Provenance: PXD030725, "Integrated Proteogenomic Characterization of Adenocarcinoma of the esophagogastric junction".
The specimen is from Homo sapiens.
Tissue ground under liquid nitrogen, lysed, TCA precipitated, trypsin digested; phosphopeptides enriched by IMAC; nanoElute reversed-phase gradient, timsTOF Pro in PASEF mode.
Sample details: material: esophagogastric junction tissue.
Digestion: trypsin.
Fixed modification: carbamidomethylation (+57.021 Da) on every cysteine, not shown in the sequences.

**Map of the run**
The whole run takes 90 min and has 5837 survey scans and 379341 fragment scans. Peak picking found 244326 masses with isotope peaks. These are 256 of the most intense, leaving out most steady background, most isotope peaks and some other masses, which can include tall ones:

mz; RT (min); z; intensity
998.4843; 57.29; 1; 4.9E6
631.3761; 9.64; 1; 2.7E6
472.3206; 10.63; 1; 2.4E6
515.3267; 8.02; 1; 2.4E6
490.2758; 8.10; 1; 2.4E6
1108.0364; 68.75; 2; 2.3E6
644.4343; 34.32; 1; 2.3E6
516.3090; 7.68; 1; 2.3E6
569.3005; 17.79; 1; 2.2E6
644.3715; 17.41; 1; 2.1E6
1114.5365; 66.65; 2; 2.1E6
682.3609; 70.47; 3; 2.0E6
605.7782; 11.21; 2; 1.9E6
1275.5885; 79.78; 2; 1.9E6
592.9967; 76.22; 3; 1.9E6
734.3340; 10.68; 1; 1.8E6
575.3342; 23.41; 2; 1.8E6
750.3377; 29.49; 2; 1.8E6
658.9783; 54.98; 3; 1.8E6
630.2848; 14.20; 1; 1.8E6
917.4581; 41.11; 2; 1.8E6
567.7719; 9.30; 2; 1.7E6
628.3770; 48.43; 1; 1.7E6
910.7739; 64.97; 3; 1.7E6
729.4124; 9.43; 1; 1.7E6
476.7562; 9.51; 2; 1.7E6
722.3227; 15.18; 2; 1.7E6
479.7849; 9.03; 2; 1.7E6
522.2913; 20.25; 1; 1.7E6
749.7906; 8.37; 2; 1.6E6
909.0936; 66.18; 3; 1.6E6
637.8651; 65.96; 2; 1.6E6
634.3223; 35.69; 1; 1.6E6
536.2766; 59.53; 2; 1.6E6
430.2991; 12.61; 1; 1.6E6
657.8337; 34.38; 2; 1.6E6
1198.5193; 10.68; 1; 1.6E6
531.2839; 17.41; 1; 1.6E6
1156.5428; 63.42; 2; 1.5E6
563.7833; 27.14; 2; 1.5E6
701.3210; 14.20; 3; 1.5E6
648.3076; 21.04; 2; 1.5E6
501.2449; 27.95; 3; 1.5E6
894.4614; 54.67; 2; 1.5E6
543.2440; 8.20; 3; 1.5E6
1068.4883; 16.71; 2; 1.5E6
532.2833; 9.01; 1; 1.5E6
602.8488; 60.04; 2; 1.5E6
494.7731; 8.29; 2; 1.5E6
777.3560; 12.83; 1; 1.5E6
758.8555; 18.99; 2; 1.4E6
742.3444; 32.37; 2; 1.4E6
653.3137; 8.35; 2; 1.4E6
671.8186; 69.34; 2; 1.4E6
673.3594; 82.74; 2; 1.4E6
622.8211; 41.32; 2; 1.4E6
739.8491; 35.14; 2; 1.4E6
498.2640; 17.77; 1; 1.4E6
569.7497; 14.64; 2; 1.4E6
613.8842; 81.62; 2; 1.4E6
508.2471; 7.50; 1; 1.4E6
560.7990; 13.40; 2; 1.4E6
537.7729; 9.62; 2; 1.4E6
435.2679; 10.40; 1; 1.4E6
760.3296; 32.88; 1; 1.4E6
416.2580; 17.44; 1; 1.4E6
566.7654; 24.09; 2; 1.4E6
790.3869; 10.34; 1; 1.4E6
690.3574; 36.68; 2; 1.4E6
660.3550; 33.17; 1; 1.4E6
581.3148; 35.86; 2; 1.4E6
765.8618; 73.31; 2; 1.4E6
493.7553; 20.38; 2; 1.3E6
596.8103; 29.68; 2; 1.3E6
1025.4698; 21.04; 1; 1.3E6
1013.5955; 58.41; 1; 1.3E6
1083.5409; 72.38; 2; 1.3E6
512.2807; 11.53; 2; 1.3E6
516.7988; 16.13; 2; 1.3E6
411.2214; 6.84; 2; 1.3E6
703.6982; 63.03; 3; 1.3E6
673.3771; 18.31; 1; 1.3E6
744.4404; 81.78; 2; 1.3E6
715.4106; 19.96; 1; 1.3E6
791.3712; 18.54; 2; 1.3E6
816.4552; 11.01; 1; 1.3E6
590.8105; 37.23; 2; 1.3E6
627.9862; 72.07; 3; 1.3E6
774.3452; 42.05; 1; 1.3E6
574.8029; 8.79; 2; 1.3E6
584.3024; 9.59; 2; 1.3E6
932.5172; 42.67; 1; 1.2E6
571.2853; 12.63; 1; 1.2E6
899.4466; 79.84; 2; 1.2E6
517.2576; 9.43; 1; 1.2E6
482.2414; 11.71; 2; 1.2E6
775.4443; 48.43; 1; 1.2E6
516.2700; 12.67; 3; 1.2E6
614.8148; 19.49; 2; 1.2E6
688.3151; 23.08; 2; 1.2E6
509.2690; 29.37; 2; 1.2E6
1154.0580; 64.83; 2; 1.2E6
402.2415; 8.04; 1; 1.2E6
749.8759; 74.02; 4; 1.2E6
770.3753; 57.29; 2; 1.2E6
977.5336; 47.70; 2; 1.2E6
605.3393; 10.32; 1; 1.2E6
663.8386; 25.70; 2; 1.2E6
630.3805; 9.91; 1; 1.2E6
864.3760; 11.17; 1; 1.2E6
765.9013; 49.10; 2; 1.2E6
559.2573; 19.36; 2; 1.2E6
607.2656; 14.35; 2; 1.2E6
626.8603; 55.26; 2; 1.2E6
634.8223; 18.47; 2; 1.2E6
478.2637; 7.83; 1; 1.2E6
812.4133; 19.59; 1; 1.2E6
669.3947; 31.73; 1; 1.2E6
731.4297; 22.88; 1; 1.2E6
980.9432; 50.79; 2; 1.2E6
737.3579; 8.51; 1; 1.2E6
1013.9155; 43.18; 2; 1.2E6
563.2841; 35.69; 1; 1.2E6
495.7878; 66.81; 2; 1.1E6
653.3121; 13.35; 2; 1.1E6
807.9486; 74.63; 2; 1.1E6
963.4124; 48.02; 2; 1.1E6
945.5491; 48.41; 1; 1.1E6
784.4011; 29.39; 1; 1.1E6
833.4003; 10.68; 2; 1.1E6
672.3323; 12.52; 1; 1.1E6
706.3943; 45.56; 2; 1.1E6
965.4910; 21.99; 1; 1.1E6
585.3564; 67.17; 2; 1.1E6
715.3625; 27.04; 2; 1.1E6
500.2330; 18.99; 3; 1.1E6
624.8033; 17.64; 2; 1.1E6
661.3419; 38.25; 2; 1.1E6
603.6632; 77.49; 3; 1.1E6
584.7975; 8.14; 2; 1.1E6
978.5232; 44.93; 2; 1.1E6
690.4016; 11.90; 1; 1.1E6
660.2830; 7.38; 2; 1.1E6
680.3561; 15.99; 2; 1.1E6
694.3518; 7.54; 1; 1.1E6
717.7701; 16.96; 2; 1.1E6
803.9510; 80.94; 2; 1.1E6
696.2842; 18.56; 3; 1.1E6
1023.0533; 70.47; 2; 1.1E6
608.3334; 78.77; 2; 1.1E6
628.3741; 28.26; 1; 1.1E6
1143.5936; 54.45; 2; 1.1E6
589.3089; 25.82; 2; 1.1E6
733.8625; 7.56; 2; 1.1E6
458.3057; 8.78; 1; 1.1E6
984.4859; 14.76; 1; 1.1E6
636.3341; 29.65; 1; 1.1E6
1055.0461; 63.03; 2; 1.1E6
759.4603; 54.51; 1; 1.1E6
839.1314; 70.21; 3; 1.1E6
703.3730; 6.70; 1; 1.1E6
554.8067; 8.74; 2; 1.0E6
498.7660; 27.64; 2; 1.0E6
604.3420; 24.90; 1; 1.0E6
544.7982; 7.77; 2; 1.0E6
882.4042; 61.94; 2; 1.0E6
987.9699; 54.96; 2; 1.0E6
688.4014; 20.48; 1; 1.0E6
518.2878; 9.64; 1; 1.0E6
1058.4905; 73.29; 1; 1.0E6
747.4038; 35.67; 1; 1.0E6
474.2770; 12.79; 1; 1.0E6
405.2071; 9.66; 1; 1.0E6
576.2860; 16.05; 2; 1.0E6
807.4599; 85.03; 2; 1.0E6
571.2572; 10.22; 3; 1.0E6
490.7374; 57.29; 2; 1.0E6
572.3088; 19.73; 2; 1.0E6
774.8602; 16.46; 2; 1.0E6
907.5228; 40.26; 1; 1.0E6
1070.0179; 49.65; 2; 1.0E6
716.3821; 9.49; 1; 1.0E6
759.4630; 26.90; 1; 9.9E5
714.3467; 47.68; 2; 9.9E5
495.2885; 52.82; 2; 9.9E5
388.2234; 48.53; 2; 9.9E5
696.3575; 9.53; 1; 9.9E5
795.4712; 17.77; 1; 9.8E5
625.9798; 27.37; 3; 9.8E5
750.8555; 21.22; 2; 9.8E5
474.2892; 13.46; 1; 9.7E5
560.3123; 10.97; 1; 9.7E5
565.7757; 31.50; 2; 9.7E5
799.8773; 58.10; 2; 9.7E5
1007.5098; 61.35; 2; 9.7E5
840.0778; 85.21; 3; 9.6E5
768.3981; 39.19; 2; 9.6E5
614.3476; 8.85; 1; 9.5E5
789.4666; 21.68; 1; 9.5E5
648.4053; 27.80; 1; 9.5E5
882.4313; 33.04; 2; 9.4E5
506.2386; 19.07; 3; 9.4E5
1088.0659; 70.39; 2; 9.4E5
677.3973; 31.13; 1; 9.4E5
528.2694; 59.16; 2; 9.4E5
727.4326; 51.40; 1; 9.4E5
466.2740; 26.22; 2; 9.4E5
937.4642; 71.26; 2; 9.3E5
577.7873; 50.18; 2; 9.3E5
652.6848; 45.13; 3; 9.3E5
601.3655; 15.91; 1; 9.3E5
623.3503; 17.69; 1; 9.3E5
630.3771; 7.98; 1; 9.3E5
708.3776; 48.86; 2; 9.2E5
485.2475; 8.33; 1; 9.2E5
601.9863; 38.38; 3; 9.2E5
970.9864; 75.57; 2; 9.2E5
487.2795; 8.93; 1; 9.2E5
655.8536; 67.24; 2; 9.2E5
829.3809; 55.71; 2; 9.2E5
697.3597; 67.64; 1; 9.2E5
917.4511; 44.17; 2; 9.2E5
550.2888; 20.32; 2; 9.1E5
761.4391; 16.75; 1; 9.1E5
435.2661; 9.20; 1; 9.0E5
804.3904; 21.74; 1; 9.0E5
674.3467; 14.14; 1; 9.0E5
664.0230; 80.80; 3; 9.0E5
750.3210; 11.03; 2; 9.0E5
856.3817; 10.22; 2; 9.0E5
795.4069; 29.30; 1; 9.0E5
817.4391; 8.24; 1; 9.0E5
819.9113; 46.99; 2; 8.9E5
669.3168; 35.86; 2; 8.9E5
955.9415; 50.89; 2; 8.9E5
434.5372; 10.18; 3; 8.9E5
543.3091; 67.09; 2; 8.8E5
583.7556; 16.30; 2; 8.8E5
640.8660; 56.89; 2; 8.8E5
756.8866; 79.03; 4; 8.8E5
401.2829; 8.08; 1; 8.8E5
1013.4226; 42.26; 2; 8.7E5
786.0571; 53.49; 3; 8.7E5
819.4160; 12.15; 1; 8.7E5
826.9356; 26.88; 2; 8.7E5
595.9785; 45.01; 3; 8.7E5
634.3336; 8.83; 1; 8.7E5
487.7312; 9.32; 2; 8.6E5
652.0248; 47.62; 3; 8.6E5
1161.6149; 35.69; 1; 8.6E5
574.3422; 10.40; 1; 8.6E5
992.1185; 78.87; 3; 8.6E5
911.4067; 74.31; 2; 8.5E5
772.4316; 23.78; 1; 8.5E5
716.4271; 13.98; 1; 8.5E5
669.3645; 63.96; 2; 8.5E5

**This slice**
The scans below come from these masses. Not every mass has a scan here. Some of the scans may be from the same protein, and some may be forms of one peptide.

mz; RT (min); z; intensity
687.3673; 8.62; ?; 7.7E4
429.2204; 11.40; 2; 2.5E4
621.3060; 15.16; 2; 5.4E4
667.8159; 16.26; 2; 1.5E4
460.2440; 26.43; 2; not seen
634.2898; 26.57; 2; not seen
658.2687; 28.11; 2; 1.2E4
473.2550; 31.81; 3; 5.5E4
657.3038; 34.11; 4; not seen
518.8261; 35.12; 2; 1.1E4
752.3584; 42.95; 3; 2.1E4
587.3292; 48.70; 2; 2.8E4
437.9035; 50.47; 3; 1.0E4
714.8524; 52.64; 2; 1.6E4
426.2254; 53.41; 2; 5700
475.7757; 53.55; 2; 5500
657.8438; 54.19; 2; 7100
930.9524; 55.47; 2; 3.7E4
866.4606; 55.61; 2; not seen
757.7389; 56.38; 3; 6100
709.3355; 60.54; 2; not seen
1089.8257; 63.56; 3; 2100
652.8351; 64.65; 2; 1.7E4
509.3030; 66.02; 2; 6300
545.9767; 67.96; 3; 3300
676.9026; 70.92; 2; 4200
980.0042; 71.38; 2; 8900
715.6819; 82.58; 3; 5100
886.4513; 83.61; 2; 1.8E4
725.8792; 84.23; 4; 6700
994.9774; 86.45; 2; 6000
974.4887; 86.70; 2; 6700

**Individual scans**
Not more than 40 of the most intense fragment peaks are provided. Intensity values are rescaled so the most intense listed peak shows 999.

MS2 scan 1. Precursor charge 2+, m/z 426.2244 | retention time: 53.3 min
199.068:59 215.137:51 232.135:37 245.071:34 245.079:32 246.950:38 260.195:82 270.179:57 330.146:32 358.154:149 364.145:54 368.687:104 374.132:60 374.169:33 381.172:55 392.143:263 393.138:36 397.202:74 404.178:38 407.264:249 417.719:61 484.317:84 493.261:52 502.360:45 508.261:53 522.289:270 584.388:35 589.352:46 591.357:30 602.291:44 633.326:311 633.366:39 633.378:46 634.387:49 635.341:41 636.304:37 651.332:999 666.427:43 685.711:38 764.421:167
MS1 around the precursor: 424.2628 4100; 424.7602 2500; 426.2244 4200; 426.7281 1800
Proposed sequence: SLEDFLK
Estimated confidence: 0.99
Not ruled out: none close
Fragment annotation:
m/z 260.195: y2
m/z 374.132: int EDF-H2O
m/z 392.143: int EDF
m/z 407.264: y3
m/z 417.719: p-NH3^2
m/z 522.289: y4
m/z 633.326: y5-H2O
m/z 651.332: y5
m/z 764.421: y6

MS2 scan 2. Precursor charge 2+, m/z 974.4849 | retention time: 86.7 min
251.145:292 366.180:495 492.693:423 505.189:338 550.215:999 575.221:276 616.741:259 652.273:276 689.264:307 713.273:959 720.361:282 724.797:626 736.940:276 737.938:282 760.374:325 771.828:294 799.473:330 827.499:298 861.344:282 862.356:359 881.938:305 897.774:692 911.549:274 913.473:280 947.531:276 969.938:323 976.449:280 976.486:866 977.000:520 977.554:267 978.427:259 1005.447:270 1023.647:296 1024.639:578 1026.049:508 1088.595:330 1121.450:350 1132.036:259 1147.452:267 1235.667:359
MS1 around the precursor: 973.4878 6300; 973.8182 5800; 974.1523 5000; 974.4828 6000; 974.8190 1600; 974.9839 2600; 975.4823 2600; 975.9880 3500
Proposed sequence: DAEYAYFNFPELLSLR
Estimated confidence: 0.90
Not ruled out: none close
Fragment annotation:
m/z 550.215: b5
m/z 713.273: b6
m/z 827.499: y7
m/z 1088.595: y9
m/z 1121.450: b9
m/z 1235.667: y10

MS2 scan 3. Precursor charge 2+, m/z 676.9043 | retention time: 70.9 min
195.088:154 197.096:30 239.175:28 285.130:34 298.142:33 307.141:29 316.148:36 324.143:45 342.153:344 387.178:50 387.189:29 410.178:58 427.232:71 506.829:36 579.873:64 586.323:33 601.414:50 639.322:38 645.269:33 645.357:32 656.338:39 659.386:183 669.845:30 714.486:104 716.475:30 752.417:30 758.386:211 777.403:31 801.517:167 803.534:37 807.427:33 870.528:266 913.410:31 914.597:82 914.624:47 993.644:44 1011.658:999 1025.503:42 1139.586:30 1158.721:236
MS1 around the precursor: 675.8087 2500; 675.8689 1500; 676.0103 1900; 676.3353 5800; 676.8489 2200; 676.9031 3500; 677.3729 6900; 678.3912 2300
Proposed sequence: GHFPLSITLVLR
Estimated confidence: 0.99
Not ruled out: none close
Fragment annotation:
m/z 195.088: b2
m/z 324.143: b3-H2O
m/z 342.153: b3
m/z 427.232: b8^2
m/z 579.873: y10^2
m/z 601.414: y5
m/z 639.322: b6
m/z 714.486: y6
m/z 752.417: b7
m/z 801.517: y7
m/z 914.597: y8
m/z 993.644: y9-H2O
m/z 1011.658: y9
m/z 1158.721: y10

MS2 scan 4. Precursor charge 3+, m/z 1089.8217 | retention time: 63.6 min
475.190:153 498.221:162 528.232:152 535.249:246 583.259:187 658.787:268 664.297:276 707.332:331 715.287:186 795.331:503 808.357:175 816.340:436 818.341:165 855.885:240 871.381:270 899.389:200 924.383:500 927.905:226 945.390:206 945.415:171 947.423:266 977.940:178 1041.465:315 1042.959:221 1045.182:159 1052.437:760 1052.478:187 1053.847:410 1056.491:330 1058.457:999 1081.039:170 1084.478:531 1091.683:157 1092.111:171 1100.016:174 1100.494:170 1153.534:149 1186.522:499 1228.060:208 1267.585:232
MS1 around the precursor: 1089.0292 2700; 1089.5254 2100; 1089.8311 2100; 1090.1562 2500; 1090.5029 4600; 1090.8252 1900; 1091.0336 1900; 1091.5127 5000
Proposed sequence: EPSSGQETEIQQVNSNCLTLQEMEDLCK
Estimated confidence: 0.90
Not ruled out: none close
Fragment annotation:
m/z 535.249: y4
m/z 583.259: y9^2
m/z 664.297: y5
m/z 715.287: b7
m/z 795.331: y6
m/z 816.340: b8
m/z 924.383: y7
m/z 927.905: y15^2
m/z 945.390: b9
m/z 1041.465: y17^2
m/z 1052.437: y8
m/z 1058.457: b10
m/z 1153.534: y19-NH3^2
m/z 1186.522: b11

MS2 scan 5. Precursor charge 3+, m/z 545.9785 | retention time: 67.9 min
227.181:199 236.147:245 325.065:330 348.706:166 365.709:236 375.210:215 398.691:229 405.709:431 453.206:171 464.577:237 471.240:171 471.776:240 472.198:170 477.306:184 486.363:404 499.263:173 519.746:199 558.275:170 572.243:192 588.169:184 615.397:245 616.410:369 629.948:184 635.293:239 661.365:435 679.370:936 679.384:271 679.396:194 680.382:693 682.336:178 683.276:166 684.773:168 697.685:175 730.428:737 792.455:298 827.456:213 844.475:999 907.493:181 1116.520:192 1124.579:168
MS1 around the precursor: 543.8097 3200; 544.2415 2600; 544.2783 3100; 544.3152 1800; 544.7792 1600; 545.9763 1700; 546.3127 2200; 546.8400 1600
Proposed sequence: LIHLSDLNDELLLK
Estimated confidence: 0.90
Not ruled out: none close
Fragment annotation:
m/z 453.206: int HLSD
m/z 471.240: int DELL
m/z 472.198: int LNDE
m/z 486.363: y4
m/z 615.397: y5
m/z 661.365: b6-H2O
m/z 679.384: b6
m/z 730.428: y6
m/z 792.455: b7
m/z 827.456: y7-NH3
m/z 844.475: y7

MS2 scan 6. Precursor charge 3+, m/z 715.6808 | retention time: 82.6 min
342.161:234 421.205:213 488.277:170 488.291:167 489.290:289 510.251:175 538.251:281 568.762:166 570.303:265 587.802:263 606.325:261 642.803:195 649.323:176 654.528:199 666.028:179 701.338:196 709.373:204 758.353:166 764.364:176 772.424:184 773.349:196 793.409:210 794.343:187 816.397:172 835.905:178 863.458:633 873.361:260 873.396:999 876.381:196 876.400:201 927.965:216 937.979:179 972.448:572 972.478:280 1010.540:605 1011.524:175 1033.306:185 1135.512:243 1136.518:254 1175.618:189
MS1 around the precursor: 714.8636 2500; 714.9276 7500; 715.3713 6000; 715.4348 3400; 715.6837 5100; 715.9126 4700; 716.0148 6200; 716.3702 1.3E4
Proposed sequence: RGQDLMGDVYFFDIPFPK
Estimated confidence: 0.90
Not ruled out: none close
Fragment annotation:
m/z 488.291: y4
m/z 570.303: b5
m/z 701.338: b6
m/z 758.353: b7
m/z 835.905: y14-H2O^2
m/z 863.458: y7
m/z 873.396: b8
m/z 972.448: b9
m/z 1010.540: y8
m/z 1135.512: b10
m/z 1136.518: b10 M+1

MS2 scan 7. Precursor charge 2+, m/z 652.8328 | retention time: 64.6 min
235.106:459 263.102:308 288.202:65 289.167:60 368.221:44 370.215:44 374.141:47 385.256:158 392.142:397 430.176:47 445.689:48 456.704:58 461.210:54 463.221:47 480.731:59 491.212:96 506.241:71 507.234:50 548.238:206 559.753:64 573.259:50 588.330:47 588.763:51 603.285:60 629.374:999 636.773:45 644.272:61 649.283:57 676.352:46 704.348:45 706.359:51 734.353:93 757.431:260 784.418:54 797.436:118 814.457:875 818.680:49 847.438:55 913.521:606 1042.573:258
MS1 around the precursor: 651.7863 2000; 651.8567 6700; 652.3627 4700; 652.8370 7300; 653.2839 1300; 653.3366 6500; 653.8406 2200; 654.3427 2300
Proposed sequence: DFEVGQPFPLR
Estimated confidence: 0.99
Not ruled out: none close
Fragment annotation:
m/z 235.106: a2
m/z 263.102: b2
m/z 288.202: y2
m/z 385.256: y3
m/z 392.142: b3
m/z 463.221: a4
m/z 491.212: b4
m/z 548.238: b5
m/z 629.374: y5
m/z 757.431: y6
m/z 797.436: y7-NH3
m/z 814.457: y7
m/z 913.521: y8
m/z 1042.573: y9

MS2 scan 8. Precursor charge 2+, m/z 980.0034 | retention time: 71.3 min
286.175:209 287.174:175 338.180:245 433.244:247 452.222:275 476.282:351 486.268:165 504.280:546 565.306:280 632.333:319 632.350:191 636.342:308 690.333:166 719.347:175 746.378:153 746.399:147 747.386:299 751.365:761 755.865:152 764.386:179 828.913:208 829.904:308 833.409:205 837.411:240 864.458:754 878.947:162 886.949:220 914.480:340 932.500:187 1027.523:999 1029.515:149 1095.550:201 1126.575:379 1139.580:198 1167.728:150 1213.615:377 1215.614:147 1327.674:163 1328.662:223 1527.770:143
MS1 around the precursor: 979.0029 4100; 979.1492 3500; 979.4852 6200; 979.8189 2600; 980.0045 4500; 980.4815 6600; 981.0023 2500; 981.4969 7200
Proposed sequence: SVVFAQNSVYLDALNYR
Estimated confidence: 0.99
Not ruled out: none close
Fragment annotation:
m/z 286.175: b3
m/z 338.180: y2
m/z 433.244: b4
m/z 452.222: y3
m/z 476.282: a5
m/z 486.268: b5-H2O
m/z 504.280: b5
m/z 565.306: y4
m/z 632.333: b6
m/z 636.342: y5
m/z 719.347: y12-H2O^2
m/z 746.378: b7
m/z 751.365: y6
m/z 828.913: y14-NH3^2
m/z 833.409: b8
m/z 837.411: y14^2
m/z 864.458: y7
m/z 886.949: y15^2
m/z 914.480: b9-H2O
m/z 1027.523: y8
m/z 1095.550: b10
m/z 1126.575: y9
m/z 1213.615: y10
m/z 1327.674: y11

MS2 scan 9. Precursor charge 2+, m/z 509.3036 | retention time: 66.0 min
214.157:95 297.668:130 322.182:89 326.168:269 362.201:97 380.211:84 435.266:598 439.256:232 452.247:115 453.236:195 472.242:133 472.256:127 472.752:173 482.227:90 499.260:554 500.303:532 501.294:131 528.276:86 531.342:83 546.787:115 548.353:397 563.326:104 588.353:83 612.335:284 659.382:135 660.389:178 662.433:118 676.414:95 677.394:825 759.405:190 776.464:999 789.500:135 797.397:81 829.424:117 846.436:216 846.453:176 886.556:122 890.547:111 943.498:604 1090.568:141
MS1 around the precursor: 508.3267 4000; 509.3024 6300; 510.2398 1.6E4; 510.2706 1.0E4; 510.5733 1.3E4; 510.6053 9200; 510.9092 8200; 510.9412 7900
Proposed sequence: QLVEILFR
Estimated confidence: 0.99
Not ruled out: none close
Fragment annotation:
m/z 214.157: a2
m/z 322.182: y2
m/z 435.266: y3
m/z 452.247: b4-H2O
m/z 453.236: b4-NH3
m/z 500.303: p-H2O^2
m/z 548.353: y4
m/z 659.382: y5-H2O
m/z 677.394: y5
m/z 776.464: y6
Likely interfering peptide: DPILFPSFIHSQK/3 at m/z 510.27, with b3 326.168, y3 362.201, b4 439.256, y4 499.260, y6 759.405, y8 943.498, y9 1090.568

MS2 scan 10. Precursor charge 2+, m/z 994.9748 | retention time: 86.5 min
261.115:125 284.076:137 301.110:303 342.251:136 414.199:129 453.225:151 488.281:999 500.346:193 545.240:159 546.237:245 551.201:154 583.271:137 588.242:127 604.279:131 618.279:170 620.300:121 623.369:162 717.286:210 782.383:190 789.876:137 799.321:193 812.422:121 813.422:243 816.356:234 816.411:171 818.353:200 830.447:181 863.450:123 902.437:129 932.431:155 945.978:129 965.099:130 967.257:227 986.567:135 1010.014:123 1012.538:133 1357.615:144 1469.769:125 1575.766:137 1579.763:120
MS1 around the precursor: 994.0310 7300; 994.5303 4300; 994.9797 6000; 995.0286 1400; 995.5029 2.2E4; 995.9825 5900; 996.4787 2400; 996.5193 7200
Compared with scan 6, the neutral mass is about 156.09 Da lighter. The peaks in common include scan 6's y4. Shifted by that mass: that scan's b6 to 545.240 (b5 here), b9 to 816.356 (b8 here).
Proposed sequence: GQDLMGDVYFFDIPFPK
Estimated confidence: 0.99
Not ruled out: none close
Fragment annotation:
m/z 301.110: b3
m/z 414.199: b4
m/z 488.281: y4
m/z 545.240: b5
m/z 717.286: b7
m/z 799.321: b8-NH3
m/z 816.356: b8
m/z 902.437: y15^2
m/z 1575.766: y13

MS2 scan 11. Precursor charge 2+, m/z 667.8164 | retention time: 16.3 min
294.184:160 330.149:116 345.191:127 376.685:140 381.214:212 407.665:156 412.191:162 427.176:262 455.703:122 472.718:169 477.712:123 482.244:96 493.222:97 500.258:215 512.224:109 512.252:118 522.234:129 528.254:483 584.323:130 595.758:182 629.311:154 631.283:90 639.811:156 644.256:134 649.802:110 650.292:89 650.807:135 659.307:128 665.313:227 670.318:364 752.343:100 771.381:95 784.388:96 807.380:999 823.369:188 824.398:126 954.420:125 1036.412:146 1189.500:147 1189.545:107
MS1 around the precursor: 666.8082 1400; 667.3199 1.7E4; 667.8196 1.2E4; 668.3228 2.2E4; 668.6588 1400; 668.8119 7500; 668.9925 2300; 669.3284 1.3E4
Proposed sequence: GIGYHHSAMSFK
Estimated confidence: 0.99
Not ruled out: none close
Fragment annotation:
m/z 294.184: y2
m/z 381.214: y3
m/z 412.191: b8^2
m/z 427.176: int HSAM
m/z 472.718: y8^2
m/z 477.712: b9^2
m/z 500.258: a5
m/z 512.224: b10-H2O^2
m/z 512.252: y4
m/z 528.254: b5
m/z 659.307: p-NH3^2
m/z 665.313: b6
m/z 670.318: y6
m/z 752.343: b7
m/z 807.380: y7
m/z 823.369: b8
m/z 954.420: b9

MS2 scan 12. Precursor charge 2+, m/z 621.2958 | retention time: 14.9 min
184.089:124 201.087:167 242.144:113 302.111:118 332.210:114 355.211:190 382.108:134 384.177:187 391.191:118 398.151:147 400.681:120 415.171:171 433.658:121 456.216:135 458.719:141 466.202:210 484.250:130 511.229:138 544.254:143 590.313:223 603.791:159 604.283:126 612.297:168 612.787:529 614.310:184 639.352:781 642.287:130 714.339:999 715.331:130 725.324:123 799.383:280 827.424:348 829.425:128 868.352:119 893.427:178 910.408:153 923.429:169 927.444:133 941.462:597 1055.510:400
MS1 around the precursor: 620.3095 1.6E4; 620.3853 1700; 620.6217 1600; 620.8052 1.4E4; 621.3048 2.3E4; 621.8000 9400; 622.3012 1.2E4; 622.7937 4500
Proposed sequence: WNNITEEAHK
Estimated confidence: 0.99
Not ruled out: none close
Fragment annotation:
m/z 201.087: int EA
m/z 355.211: y3
m/z 415.171: b3
m/z 484.250: y4
m/z 511.229: b4-NH3
m/z 612.297: p-H2O^2
m/z 612.787: p-NH3^2
m/z 714.339: y6
m/z 827.424: y7
m/z 941.462: y8
m/z 1055.510: y9

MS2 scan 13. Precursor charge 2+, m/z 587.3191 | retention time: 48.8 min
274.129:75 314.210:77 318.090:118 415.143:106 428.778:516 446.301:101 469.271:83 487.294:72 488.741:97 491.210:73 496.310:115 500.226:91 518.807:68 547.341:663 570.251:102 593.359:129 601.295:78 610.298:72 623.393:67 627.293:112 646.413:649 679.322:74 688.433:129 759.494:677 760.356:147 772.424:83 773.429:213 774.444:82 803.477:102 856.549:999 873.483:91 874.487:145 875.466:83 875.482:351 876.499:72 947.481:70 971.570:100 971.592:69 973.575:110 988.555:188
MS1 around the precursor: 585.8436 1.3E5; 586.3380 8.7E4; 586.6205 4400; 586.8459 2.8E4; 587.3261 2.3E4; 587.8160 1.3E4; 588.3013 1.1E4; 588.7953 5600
Proposed sequence: SDDPIVTSLVK
Estimated confidence: 0.99
Not ruled out: none close
Fragment annotation:
m/z 318.090: b3
m/z 415.143: b4
m/z 428.778: y8^2
m/z 446.301: y4
m/z 547.341: y5
m/z 627.293: b6
m/z 646.413: y6
m/z 759.494: y7
m/z 856.549: y8
m/z 971.570: y9

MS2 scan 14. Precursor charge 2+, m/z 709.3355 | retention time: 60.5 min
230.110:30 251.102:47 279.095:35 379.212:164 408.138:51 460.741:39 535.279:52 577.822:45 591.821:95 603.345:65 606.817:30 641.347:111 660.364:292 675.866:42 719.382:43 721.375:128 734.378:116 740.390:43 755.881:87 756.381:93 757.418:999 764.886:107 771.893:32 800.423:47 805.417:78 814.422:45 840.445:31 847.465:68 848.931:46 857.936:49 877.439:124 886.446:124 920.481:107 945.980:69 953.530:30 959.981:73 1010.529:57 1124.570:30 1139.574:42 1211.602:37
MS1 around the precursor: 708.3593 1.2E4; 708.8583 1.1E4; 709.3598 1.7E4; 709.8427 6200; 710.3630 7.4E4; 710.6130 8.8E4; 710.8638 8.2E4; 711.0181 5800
Proposed sequence: DYEYLWNTVSK
Estimated confidence: 0.90
Not ruled out: none close
Fragment annotation:
m/z 251.102: a2
m/z 279.095: b2
m/z 408.138: b3
m/z 734.378: y6
m/z 847.465: y7
m/z 1010.529: y8
m/z 1139.574: y9

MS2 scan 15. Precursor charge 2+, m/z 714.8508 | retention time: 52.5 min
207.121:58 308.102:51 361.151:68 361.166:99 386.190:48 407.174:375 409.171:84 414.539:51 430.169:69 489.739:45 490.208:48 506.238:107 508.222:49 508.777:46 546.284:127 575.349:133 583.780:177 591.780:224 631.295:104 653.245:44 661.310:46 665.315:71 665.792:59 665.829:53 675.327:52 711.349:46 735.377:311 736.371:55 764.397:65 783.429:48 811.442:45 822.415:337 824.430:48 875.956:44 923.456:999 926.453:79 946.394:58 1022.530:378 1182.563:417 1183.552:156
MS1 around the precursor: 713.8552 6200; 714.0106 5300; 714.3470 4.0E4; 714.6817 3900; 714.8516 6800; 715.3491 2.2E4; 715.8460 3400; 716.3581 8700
Proposed sequence: VFCVTSCSLSLR
Estimated confidence: 0.99
Not ruled out: none close
Fragment annotation:
m/z 308.102: int FC
m/z 361.151: int CVT
m/z 407.174: b3
m/z 506.238: b4
m/z 508.222: int FCVT
m/z 575.349: y5
m/z 591.780: y10^2
m/z 665.315: y11^2
m/z 735.377: y6
m/z 822.415: y7
m/z 923.456: y8
m/z 1022.530: y9
m/z 1182.563: y10

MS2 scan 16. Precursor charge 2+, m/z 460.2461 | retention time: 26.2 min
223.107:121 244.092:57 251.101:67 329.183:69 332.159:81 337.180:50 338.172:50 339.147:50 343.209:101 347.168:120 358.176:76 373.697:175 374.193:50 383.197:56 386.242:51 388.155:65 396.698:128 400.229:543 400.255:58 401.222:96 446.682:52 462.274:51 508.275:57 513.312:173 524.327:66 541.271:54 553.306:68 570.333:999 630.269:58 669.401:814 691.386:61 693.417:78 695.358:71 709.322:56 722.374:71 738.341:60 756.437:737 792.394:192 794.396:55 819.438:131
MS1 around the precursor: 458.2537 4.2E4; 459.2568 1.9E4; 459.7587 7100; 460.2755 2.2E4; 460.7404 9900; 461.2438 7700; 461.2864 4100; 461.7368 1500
Proposed sequence: YSVGIGPAR
Estimated confidence: 0.99
Not ruled out: none close
Fragment annotation:
m/z 223.107: a2
m/z 251.101: b2
m/z 332.159: b3-H2O
m/z 343.209: y3
m/z 383.197: y4-NH3
m/z 400.229: y4
m/z 513.312: y5
m/z 553.306: y6-NH3
m/z 570.333: y6
m/z 669.401: y7
m/z 756.437: y8

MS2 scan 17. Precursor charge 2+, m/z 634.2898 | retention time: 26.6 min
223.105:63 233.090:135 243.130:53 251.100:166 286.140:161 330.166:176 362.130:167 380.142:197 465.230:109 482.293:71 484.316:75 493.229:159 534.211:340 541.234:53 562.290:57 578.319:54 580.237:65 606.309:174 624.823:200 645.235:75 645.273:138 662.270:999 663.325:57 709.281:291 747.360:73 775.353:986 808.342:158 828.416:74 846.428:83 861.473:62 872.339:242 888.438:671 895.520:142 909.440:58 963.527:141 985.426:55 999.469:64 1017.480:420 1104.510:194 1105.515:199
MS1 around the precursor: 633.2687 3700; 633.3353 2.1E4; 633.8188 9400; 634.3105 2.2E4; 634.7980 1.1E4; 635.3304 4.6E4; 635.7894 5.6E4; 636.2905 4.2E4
Proposed sequence: YSELLQEDDR
Estimated confidence: 0.99
Not ruled out: none close
Fragment annotation:
m/z 223.105: a2
m/z 233.090: b2-H2O
m/z 243.130: int EL
m/z 251.100: b2
m/z 330.166: int SEL
m/z 362.130: b3-H2O
m/z 380.142: b3
m/z 465.230: a4
m/z 493.229: b4
m/z 534.211: y4
m/z 606.309: b5
m/z 662.270: y5
m/z 775.353: y6
m/z 888.438: y7
m/z 999.469: y8-H2O
m/z 1017.480: y8
m/z 1104.510: y9
m/z 1105.515: y9 M+1

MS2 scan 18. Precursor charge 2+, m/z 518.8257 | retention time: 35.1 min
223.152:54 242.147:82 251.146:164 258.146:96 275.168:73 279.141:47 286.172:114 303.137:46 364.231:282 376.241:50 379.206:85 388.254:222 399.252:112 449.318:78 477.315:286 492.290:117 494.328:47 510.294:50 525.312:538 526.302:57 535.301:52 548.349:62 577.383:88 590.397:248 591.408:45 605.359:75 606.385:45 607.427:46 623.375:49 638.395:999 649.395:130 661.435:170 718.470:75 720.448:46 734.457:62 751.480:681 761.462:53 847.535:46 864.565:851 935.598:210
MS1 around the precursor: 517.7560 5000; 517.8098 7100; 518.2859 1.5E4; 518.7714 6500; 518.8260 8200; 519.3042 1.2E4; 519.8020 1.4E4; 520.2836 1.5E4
Proposed sequence: TALILHLQK
Estimated confidence: 0.99
Not ruled out: none close
Fragment annotation:
m/z 242.147: int LQ
m/z 258.146: y2-NH3
m/z 275.168: y2
m/z 286.172: b3
m/z 364.231: int ILH
m/z 376.241: y6^2
m/z 379.206: int HLQ
m/z 388.254: y3
m/z 399.252: b4
m/z 477.315: int LILH
m/z 492.290: int LHLQ
m/z 494.328: b5-H2O
m/z 525.312: y4
m/z 638.395: y5
m/z 649.395: b6
m/z 734.457: y6-NH3
m/z 751.480: y6
m/z 847.535: y7-NH3
m/z 864.565: y7
m/z 935.598: y8

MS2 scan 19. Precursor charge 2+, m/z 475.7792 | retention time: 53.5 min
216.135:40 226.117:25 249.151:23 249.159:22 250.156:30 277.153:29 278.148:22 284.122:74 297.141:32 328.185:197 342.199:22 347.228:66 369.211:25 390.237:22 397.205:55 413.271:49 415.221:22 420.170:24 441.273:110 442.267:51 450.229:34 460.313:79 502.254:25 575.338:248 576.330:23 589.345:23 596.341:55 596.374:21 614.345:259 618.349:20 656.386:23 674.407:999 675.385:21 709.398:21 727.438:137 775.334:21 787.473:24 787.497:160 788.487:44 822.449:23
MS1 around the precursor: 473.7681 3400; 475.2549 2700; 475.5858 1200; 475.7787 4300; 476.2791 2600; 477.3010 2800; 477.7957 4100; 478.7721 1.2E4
Proposed sequence: YLVDLISK
Estimated confidence: 0.99
Not ruled out: none close
Fragment annotation:
m/z 216.135: y2-H2O
m/z 249.159: a2
m/z 277.153: b2
m/z 328.185: int LVD
m/z 342.199: int DLI
m/z 347.228: y3
m/z 441.273: int LVDL
m/z 460.313: y4
m/z 575.338: y5
m/z 674.407: y6
m/z 787.497: y7

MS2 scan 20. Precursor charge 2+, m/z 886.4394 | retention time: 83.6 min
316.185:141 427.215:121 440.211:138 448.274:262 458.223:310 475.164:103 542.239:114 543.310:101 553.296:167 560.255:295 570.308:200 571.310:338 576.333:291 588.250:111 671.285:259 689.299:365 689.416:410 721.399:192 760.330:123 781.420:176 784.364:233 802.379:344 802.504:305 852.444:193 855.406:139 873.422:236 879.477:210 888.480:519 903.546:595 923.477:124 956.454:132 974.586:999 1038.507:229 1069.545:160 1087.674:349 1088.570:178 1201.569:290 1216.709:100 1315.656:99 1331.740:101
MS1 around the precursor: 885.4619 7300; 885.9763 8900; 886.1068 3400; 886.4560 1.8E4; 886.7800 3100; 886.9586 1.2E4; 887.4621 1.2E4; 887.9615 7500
Proposed sequence: ESIQLYDAMFQIWK
Estimated confidence: 0.90
Not ruled out: none close
Fragment annotation:
m/z 440.211: b4-H2O
m/z 458.223: b4
m/z 543.310: a5
m/z 553.296: b5-H2O
m/z 571.310: b5
m/z 721.399: y5
m/z 852.444: y6
m/z 923.477: y7
m/z 1038.507: y8
m/z 1201.569: y9

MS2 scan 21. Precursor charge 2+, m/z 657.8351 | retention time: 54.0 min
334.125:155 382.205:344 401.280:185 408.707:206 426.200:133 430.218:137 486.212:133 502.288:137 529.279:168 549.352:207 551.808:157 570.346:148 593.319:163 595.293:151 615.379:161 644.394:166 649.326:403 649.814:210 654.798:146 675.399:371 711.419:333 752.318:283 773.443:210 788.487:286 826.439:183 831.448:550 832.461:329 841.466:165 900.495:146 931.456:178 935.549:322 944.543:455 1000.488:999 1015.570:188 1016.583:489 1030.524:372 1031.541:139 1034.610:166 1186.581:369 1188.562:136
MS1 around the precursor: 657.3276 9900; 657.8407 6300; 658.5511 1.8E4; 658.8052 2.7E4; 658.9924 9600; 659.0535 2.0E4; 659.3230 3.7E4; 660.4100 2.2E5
Proposed sequence: KWCEYFILR
Estimated confidence: 0.95
Not ruled out: none close
Fragment annotation:
m/z 401.280: y3
m/z 649.326: p-NH3^2
m/z 711.419: y5
m/z 1000.488: y7
m/z 1186.581: y8

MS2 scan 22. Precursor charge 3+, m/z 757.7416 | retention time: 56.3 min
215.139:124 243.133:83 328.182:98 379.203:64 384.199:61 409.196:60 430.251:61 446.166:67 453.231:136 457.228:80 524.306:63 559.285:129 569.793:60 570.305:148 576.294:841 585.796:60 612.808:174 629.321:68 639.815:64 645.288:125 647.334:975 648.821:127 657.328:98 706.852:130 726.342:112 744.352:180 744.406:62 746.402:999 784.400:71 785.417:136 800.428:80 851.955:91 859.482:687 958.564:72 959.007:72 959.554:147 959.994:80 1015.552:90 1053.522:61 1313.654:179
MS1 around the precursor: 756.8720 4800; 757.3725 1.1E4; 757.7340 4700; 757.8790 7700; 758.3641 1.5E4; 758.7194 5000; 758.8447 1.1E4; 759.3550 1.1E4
Proposed sequence: ELLDVVDKNESAVIVAPTSSGK
Estimated confidence: 0.90
Not ruled out: none close
Fragment annotation:
m/z 215.139: a2
m/z 243.133: b2
m/z 430.251: y9^2
m/z 453.231: b4-H2O
m/z 569.793: b10-NH3^2
m/z 570.305: b5
m/z 576.294: y6
m/z 612.808: b11-H2O^2
m/z 629.321: y7-H2O
m/z 647.334: y7
m/z 648.821: b12-NH3^2
m/z 657.328: b12^2
m/z 744.406: y15^2
m/z 746.402: y8
m/z 784.400: b7
m/z 859.482: y9
m/z 958.564: y10
m/z 1313.654: b12

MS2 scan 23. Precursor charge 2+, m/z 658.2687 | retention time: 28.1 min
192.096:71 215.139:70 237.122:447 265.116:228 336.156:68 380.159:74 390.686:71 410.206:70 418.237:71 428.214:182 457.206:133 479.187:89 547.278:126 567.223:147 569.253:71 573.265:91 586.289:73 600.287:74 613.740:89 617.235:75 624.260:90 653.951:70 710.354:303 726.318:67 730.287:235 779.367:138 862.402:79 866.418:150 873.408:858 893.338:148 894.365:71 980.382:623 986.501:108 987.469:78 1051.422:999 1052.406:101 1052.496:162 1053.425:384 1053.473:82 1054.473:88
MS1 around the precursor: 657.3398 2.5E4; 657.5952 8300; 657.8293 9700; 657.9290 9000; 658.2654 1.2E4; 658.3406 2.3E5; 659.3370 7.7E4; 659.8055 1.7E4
Proposed sequence: TYASYYCMEK
Estimated confidence: 0.99
Not ruled out: none close
Fragment annotation:
m/z 237.122: a2
m/z 265.116: b2
m/z 336.156: b3
m/z 567.223: y4
m/z 730.287: y5
m/z 893.338: y6
m/z 980.382: y7
m/z 1051.422: y8

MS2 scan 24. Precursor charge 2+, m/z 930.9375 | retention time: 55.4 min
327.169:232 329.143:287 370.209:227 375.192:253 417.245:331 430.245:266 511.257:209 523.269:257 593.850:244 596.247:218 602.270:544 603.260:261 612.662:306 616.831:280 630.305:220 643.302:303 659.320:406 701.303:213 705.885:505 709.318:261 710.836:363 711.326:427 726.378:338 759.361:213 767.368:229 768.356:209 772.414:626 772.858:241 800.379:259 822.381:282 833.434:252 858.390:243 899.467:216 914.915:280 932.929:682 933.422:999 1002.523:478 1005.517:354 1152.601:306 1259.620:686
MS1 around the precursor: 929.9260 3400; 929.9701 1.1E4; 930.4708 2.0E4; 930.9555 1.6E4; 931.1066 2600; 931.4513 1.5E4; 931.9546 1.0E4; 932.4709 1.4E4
Proposed sequence: AQELCPENFIHFNNK
Estimated confidence: 0.90
Not ruled out: none close
Fragment annotation:
m/z 329.143: b3
m/z 375.192: y3
m/z 602.270: b5
m/z 630.305: y10^2
m/z 659.320: y5
m/z 772.414: y6
m/z 822.381: y13-H2O^2
m/z 1259.620: y10

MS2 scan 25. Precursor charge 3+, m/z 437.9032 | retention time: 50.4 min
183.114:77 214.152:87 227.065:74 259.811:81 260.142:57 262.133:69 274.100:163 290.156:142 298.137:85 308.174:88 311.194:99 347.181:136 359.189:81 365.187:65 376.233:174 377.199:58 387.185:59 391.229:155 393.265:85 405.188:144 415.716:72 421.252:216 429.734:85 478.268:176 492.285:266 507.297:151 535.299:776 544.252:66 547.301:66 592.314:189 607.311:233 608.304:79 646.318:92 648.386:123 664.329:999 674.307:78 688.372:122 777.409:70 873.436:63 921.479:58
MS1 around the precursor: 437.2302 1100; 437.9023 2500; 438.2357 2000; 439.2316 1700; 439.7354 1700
Proposed sequence: GLHLNLGDTIMK
Estimated confidence: 0.99
Not ruled out: none close
Fragment annotation:
m/z 260.142: y2-H2O
m/z 290.156: b3-H2O
m/z 308.174: b3
m/z 387.185: int LGDT
m/z 421.252: b4
m/z 492.285: y4
m/z 535.299: b5
m/z 607.311: y5
m/z 646.318: y6-H2O
m/z 648.386: b6
m/z 664.329: y6
m/z 688.372: b7-NH3
m/z 777.409: y7
m/z 873.436: y8-H2O
m/z 921.479: b9

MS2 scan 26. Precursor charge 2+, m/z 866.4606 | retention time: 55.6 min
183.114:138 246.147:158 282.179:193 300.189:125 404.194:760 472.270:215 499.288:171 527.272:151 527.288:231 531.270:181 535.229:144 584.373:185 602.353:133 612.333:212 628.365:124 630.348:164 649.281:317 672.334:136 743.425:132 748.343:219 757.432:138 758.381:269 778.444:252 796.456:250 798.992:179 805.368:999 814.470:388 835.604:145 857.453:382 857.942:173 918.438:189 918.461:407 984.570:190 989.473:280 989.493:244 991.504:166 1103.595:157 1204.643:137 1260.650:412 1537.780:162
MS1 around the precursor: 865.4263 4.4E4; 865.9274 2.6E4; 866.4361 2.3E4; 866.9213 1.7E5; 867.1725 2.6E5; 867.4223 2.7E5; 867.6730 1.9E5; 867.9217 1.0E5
Proposed sequence: VVTATGTLALGVNMPCK
Estimated confidence: 0.99
Not ruled out: none close
Fragment annotation:
m/z 282.179: b3-H2O
m/z 300.189: b3
m/z 404.194: y3
m/z 472.270: b5
m/z 535.229: y4
m/z 602.353: a7
m/z 612.333: b7-H2O
m/z 630.348: b7
m/z 649.281: y5
m/z 672.334: y13-H2O^2
m/z 743.425: b8
m/z 748.343: y6
m/z 758.381: y15-H2O^2
m/z 796.456: b9-H2O
m/z 805.368: y7
m/z 814.470: b9
m/z 857.453: p-H2O^2
m/z 857.942: p-NH3^2
m/z 918.461: y8
m/z 984.570: b11
m/z 989.493: y9
m/z 1260.650: y12

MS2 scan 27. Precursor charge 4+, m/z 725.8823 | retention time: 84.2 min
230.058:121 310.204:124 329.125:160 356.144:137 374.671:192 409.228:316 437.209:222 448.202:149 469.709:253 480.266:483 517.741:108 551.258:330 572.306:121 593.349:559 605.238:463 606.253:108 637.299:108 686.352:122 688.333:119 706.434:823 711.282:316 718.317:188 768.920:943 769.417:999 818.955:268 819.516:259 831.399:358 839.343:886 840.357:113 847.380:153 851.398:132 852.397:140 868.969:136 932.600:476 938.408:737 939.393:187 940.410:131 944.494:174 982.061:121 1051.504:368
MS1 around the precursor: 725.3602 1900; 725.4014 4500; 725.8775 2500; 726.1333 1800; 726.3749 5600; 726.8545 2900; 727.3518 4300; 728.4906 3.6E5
Proposed sequence: HDALNCQVLITVPACFEILLLAPHR
Estimated confidence: 0.99
Not ruled out: none close
Fragment annotation:
m/z 329.125: int PAC
m/z 356.144: b6^2
m/z 409.228: y3
m/z 437.209: b4
m/z 469.709: b8^2
m/z 480.266: y4
m/z 517.741: b9-NH3^2
m/z 551.258: b5
m/z 593.349: y5
m/z 605.238: int PACFE
m/z 706.434: y6
m/z 711.282: b6
m/z 718.317: int PACFEI
m/z 768.920: y13^2
m/z 769.417: y13^2 M+1
m/z 819.516: y7
m/z 839.343: b7
m/z 868.969: y15^2
m/z 932.600: y8
m/z 938.408: b8
m/z 982.061: y17^2
m/z 1051.504: b9

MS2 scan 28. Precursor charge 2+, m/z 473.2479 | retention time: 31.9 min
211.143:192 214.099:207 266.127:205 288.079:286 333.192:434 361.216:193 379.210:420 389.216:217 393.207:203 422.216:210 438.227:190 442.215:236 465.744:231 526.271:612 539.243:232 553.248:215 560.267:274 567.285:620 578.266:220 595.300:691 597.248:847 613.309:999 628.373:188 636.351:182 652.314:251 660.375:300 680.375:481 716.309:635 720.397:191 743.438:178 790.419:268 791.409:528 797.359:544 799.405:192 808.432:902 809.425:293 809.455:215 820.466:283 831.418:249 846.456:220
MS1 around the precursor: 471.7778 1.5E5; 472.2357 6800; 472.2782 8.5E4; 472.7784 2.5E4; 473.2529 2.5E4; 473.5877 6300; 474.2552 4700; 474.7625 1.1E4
Proposed sequence: HQIFSWK
Estimated confidence: 0.95
Not ruled out: none close
Fragment annotation:
m/z 266.127: b2
m/z 333.192: y2
m/z 379.210: b3
m/z 389.216: int QIF
m/z 526.271: b4
m/z 567.285: y4
m/z 595.300: b5-H2O
m/z 613.309: b5
m/z 680.375: y5
m/z 790.419: y6-H2O
m/z 791.409: y6-NH3
m/z 808.432: y6

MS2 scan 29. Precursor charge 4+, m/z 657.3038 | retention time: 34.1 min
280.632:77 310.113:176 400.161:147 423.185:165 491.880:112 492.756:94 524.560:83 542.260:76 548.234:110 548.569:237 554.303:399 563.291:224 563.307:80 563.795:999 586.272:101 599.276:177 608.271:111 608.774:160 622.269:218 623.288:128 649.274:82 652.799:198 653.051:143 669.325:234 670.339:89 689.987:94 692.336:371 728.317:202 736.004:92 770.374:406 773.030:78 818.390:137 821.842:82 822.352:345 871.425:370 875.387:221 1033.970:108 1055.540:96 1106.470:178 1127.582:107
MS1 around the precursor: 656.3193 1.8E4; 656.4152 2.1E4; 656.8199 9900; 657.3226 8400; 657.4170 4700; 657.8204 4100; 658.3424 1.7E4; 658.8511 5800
Proposed sequence: HGDIHFDHFHPCAALTTDHIER
Estimated confidence: 0.99
Not ruled out: none close
Fragment annotation:
m/z 280.632: b5^2
m/z 310.113: b3
m/z 400.161: int HFD
m/z 492.756: y8^2
m/z 524.560: b13^3
m/z 548.234: b14^3
m/z 554.303: y4
m/z 563.795: y10^2
m/z 622.269: b10^2
m/z 652.799: p-H2O^4
m/z 653.051: p-NH3^4
m/z 669.325: y5
m/z 692.336: y12^2
m/z 770.374: y6
m/z 773.030: y19^3
m/z 821.842: b14^2
m/z 822.352: b7
m/z 871.425: y7
m/z 1033.970: y17^2
m/z 1055.540: y9
m/z 1106.470: b9

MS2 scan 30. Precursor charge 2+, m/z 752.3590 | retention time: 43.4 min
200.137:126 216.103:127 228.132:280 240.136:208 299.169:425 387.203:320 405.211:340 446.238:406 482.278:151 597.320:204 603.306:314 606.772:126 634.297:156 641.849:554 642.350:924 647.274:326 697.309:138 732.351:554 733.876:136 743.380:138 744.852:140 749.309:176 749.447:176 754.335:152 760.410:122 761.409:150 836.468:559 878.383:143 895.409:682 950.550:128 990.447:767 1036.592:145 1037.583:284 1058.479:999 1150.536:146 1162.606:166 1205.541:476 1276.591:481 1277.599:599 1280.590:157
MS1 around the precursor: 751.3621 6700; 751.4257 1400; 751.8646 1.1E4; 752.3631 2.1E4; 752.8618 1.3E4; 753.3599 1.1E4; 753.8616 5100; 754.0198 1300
Proposed sequence: NIAFYYENENVK
Estimated confidence: 0.99
Not ruled out: none close
Fragment annotation:
m/z 200.137: a2
m/z 228.132: b2
m/z 299.169: b3
m/z 446.238: b4
m/z 603.306: y5
m/z 732.351: y6
m/z 878.383: y7-NH3
m/z 895.409: y7
m/z 1058.479: y8
m/z 1205.541: y9
m/z 1276.591: y10
m/z 1277.599: y10 M+1

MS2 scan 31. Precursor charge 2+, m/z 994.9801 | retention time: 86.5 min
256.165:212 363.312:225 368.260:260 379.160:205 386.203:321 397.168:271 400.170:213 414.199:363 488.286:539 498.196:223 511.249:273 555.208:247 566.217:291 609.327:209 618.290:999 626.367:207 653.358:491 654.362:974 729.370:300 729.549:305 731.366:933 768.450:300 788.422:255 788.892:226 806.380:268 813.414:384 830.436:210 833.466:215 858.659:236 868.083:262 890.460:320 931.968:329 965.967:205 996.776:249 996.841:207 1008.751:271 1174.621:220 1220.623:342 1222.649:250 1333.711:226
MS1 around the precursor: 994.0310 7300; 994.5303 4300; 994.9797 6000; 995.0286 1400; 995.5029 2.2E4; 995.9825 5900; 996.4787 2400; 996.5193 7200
Proposed sequence: GQDLMGDVYFFDIPFPK
Estimated confidence: 0.60
Not ruled out: none of these (0.40)
Fragment annotation:
m/z 386.203: a4
m/z 397.168: b4-NH3
m/z 414.199: b4
m/z 488.286: y4

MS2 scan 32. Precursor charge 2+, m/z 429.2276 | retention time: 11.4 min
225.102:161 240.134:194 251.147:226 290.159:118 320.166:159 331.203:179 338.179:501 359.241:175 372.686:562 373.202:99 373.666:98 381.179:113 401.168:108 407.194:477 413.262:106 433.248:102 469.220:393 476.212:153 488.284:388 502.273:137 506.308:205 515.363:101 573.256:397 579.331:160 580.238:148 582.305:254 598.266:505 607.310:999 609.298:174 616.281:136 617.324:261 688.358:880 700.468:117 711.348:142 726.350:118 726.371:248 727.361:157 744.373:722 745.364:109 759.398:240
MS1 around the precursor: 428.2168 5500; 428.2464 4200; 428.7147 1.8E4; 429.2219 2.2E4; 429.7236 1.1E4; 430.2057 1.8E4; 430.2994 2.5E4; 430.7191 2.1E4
Proposed sequence: IHSLMEK
Estimated confidence: 0.98
Not ruled out: none close
Fragment annotation:
m/z 251.147: b2
m/z 320.166: b3-H2O
m/z 338.179: b3
m/z 372.686: y6^2
m/z 407.194: y3
m/z 433.248: b4-H2O
m/z 469.220: int HSLM
m/z 502.273: y4-H2O
m/z 582.305: b5
m/z 607.310: y5
m/z 711.348: b6
m/z 726.350: y6-H2O
m/z 744.373: y6

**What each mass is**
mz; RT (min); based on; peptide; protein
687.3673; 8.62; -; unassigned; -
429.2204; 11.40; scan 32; IHSLMEK; DDX60
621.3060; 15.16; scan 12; WNNITEEAHK; DDX60
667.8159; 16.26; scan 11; GIGYHHSAMSFK; DDX60
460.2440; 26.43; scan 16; YSVGIGPAR; DDX60
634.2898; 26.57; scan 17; YSELLQEDDR; DDX60
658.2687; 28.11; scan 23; TYASYYCMEK; DDX60 (or a close relative)
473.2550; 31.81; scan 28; HQIFSWK; DDX60
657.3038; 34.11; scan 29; HGDIHFDHFHPCAALTTDHIER; DDX60
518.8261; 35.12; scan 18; TALILHLQK; DDX60
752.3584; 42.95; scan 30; NIAFYYENENVK; DDX60
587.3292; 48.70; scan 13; SDDPIVTSLVK; DDX60
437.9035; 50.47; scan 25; GLHLNLGDTIMK; DDX60
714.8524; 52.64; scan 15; VFCVTSCSLSLR; DDX60
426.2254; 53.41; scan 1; SLEDFLK; DDX60 (or a close relative)
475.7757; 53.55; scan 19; YLVDLISK; DDX60
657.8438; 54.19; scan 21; KWCEYFILR; DDX60
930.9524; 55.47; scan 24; AQELCPENFIHFNNK; DDX60
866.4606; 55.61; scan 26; VVTATGTLALGVNMPCK; DDX60
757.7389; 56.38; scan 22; ELLDVVDKNESAVIVAPTSSGK; DDX60 (or a close relative)
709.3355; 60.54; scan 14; DYEYLWNTVSK; DDX60
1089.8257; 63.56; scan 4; EPSSGQETEIQQVNSNCLTLQEMEDLCK; DDX60
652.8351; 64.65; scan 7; DFEVGQPFPLR; DDX60
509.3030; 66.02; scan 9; QLVEILFR; DDX60
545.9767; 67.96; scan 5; LIHLSDLNDELLLK; DDX60
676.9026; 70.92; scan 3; GHFPLSITLVLR; DDX60
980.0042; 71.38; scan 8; SVVFAQNSVYLDALNYR; DDX60
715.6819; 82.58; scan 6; RGQDLMGDVYFFDIPFPK; DDX60
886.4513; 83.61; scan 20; ESIQLYDAMFQIWK; DDX60
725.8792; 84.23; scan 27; HDALNCQVLITVPACFEILLLAPHR; DDX60
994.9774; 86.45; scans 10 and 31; GQDLMGDVYFFDIPFPK; DDX60
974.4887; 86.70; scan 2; DAEYAYFNFPELLSLR; DDX60

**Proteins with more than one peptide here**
- Scans 1, 2, 3, 4, 5, 6, 7, 8, 9, 10, 11, 12, 13, 14, 15, 16, 17, 18, 19, 20, 21, 22, 23, 24, 25, 26, 27, 28, 29, 30 and 32: 31 peptides of Probable ATP-dependent RNA helicase DDX60 (DDX60, Q8IY21). These scans cover residues 71-78, 89-113, 196-202, 235-244, 262-273, 283-310, 349-357, 369-417, 421-431, 482-492, 622-628, 676-692, 729-737, 770-801, 852-876, 995-1016, 1029-1042, 1047-1061, 1260-1271, 1274-1281, 1287-1320, 1329-1346 and 1360-1371 of its 1712 residues. 3 of the peptides could also come from a close relative. Scan 31 may belong here too.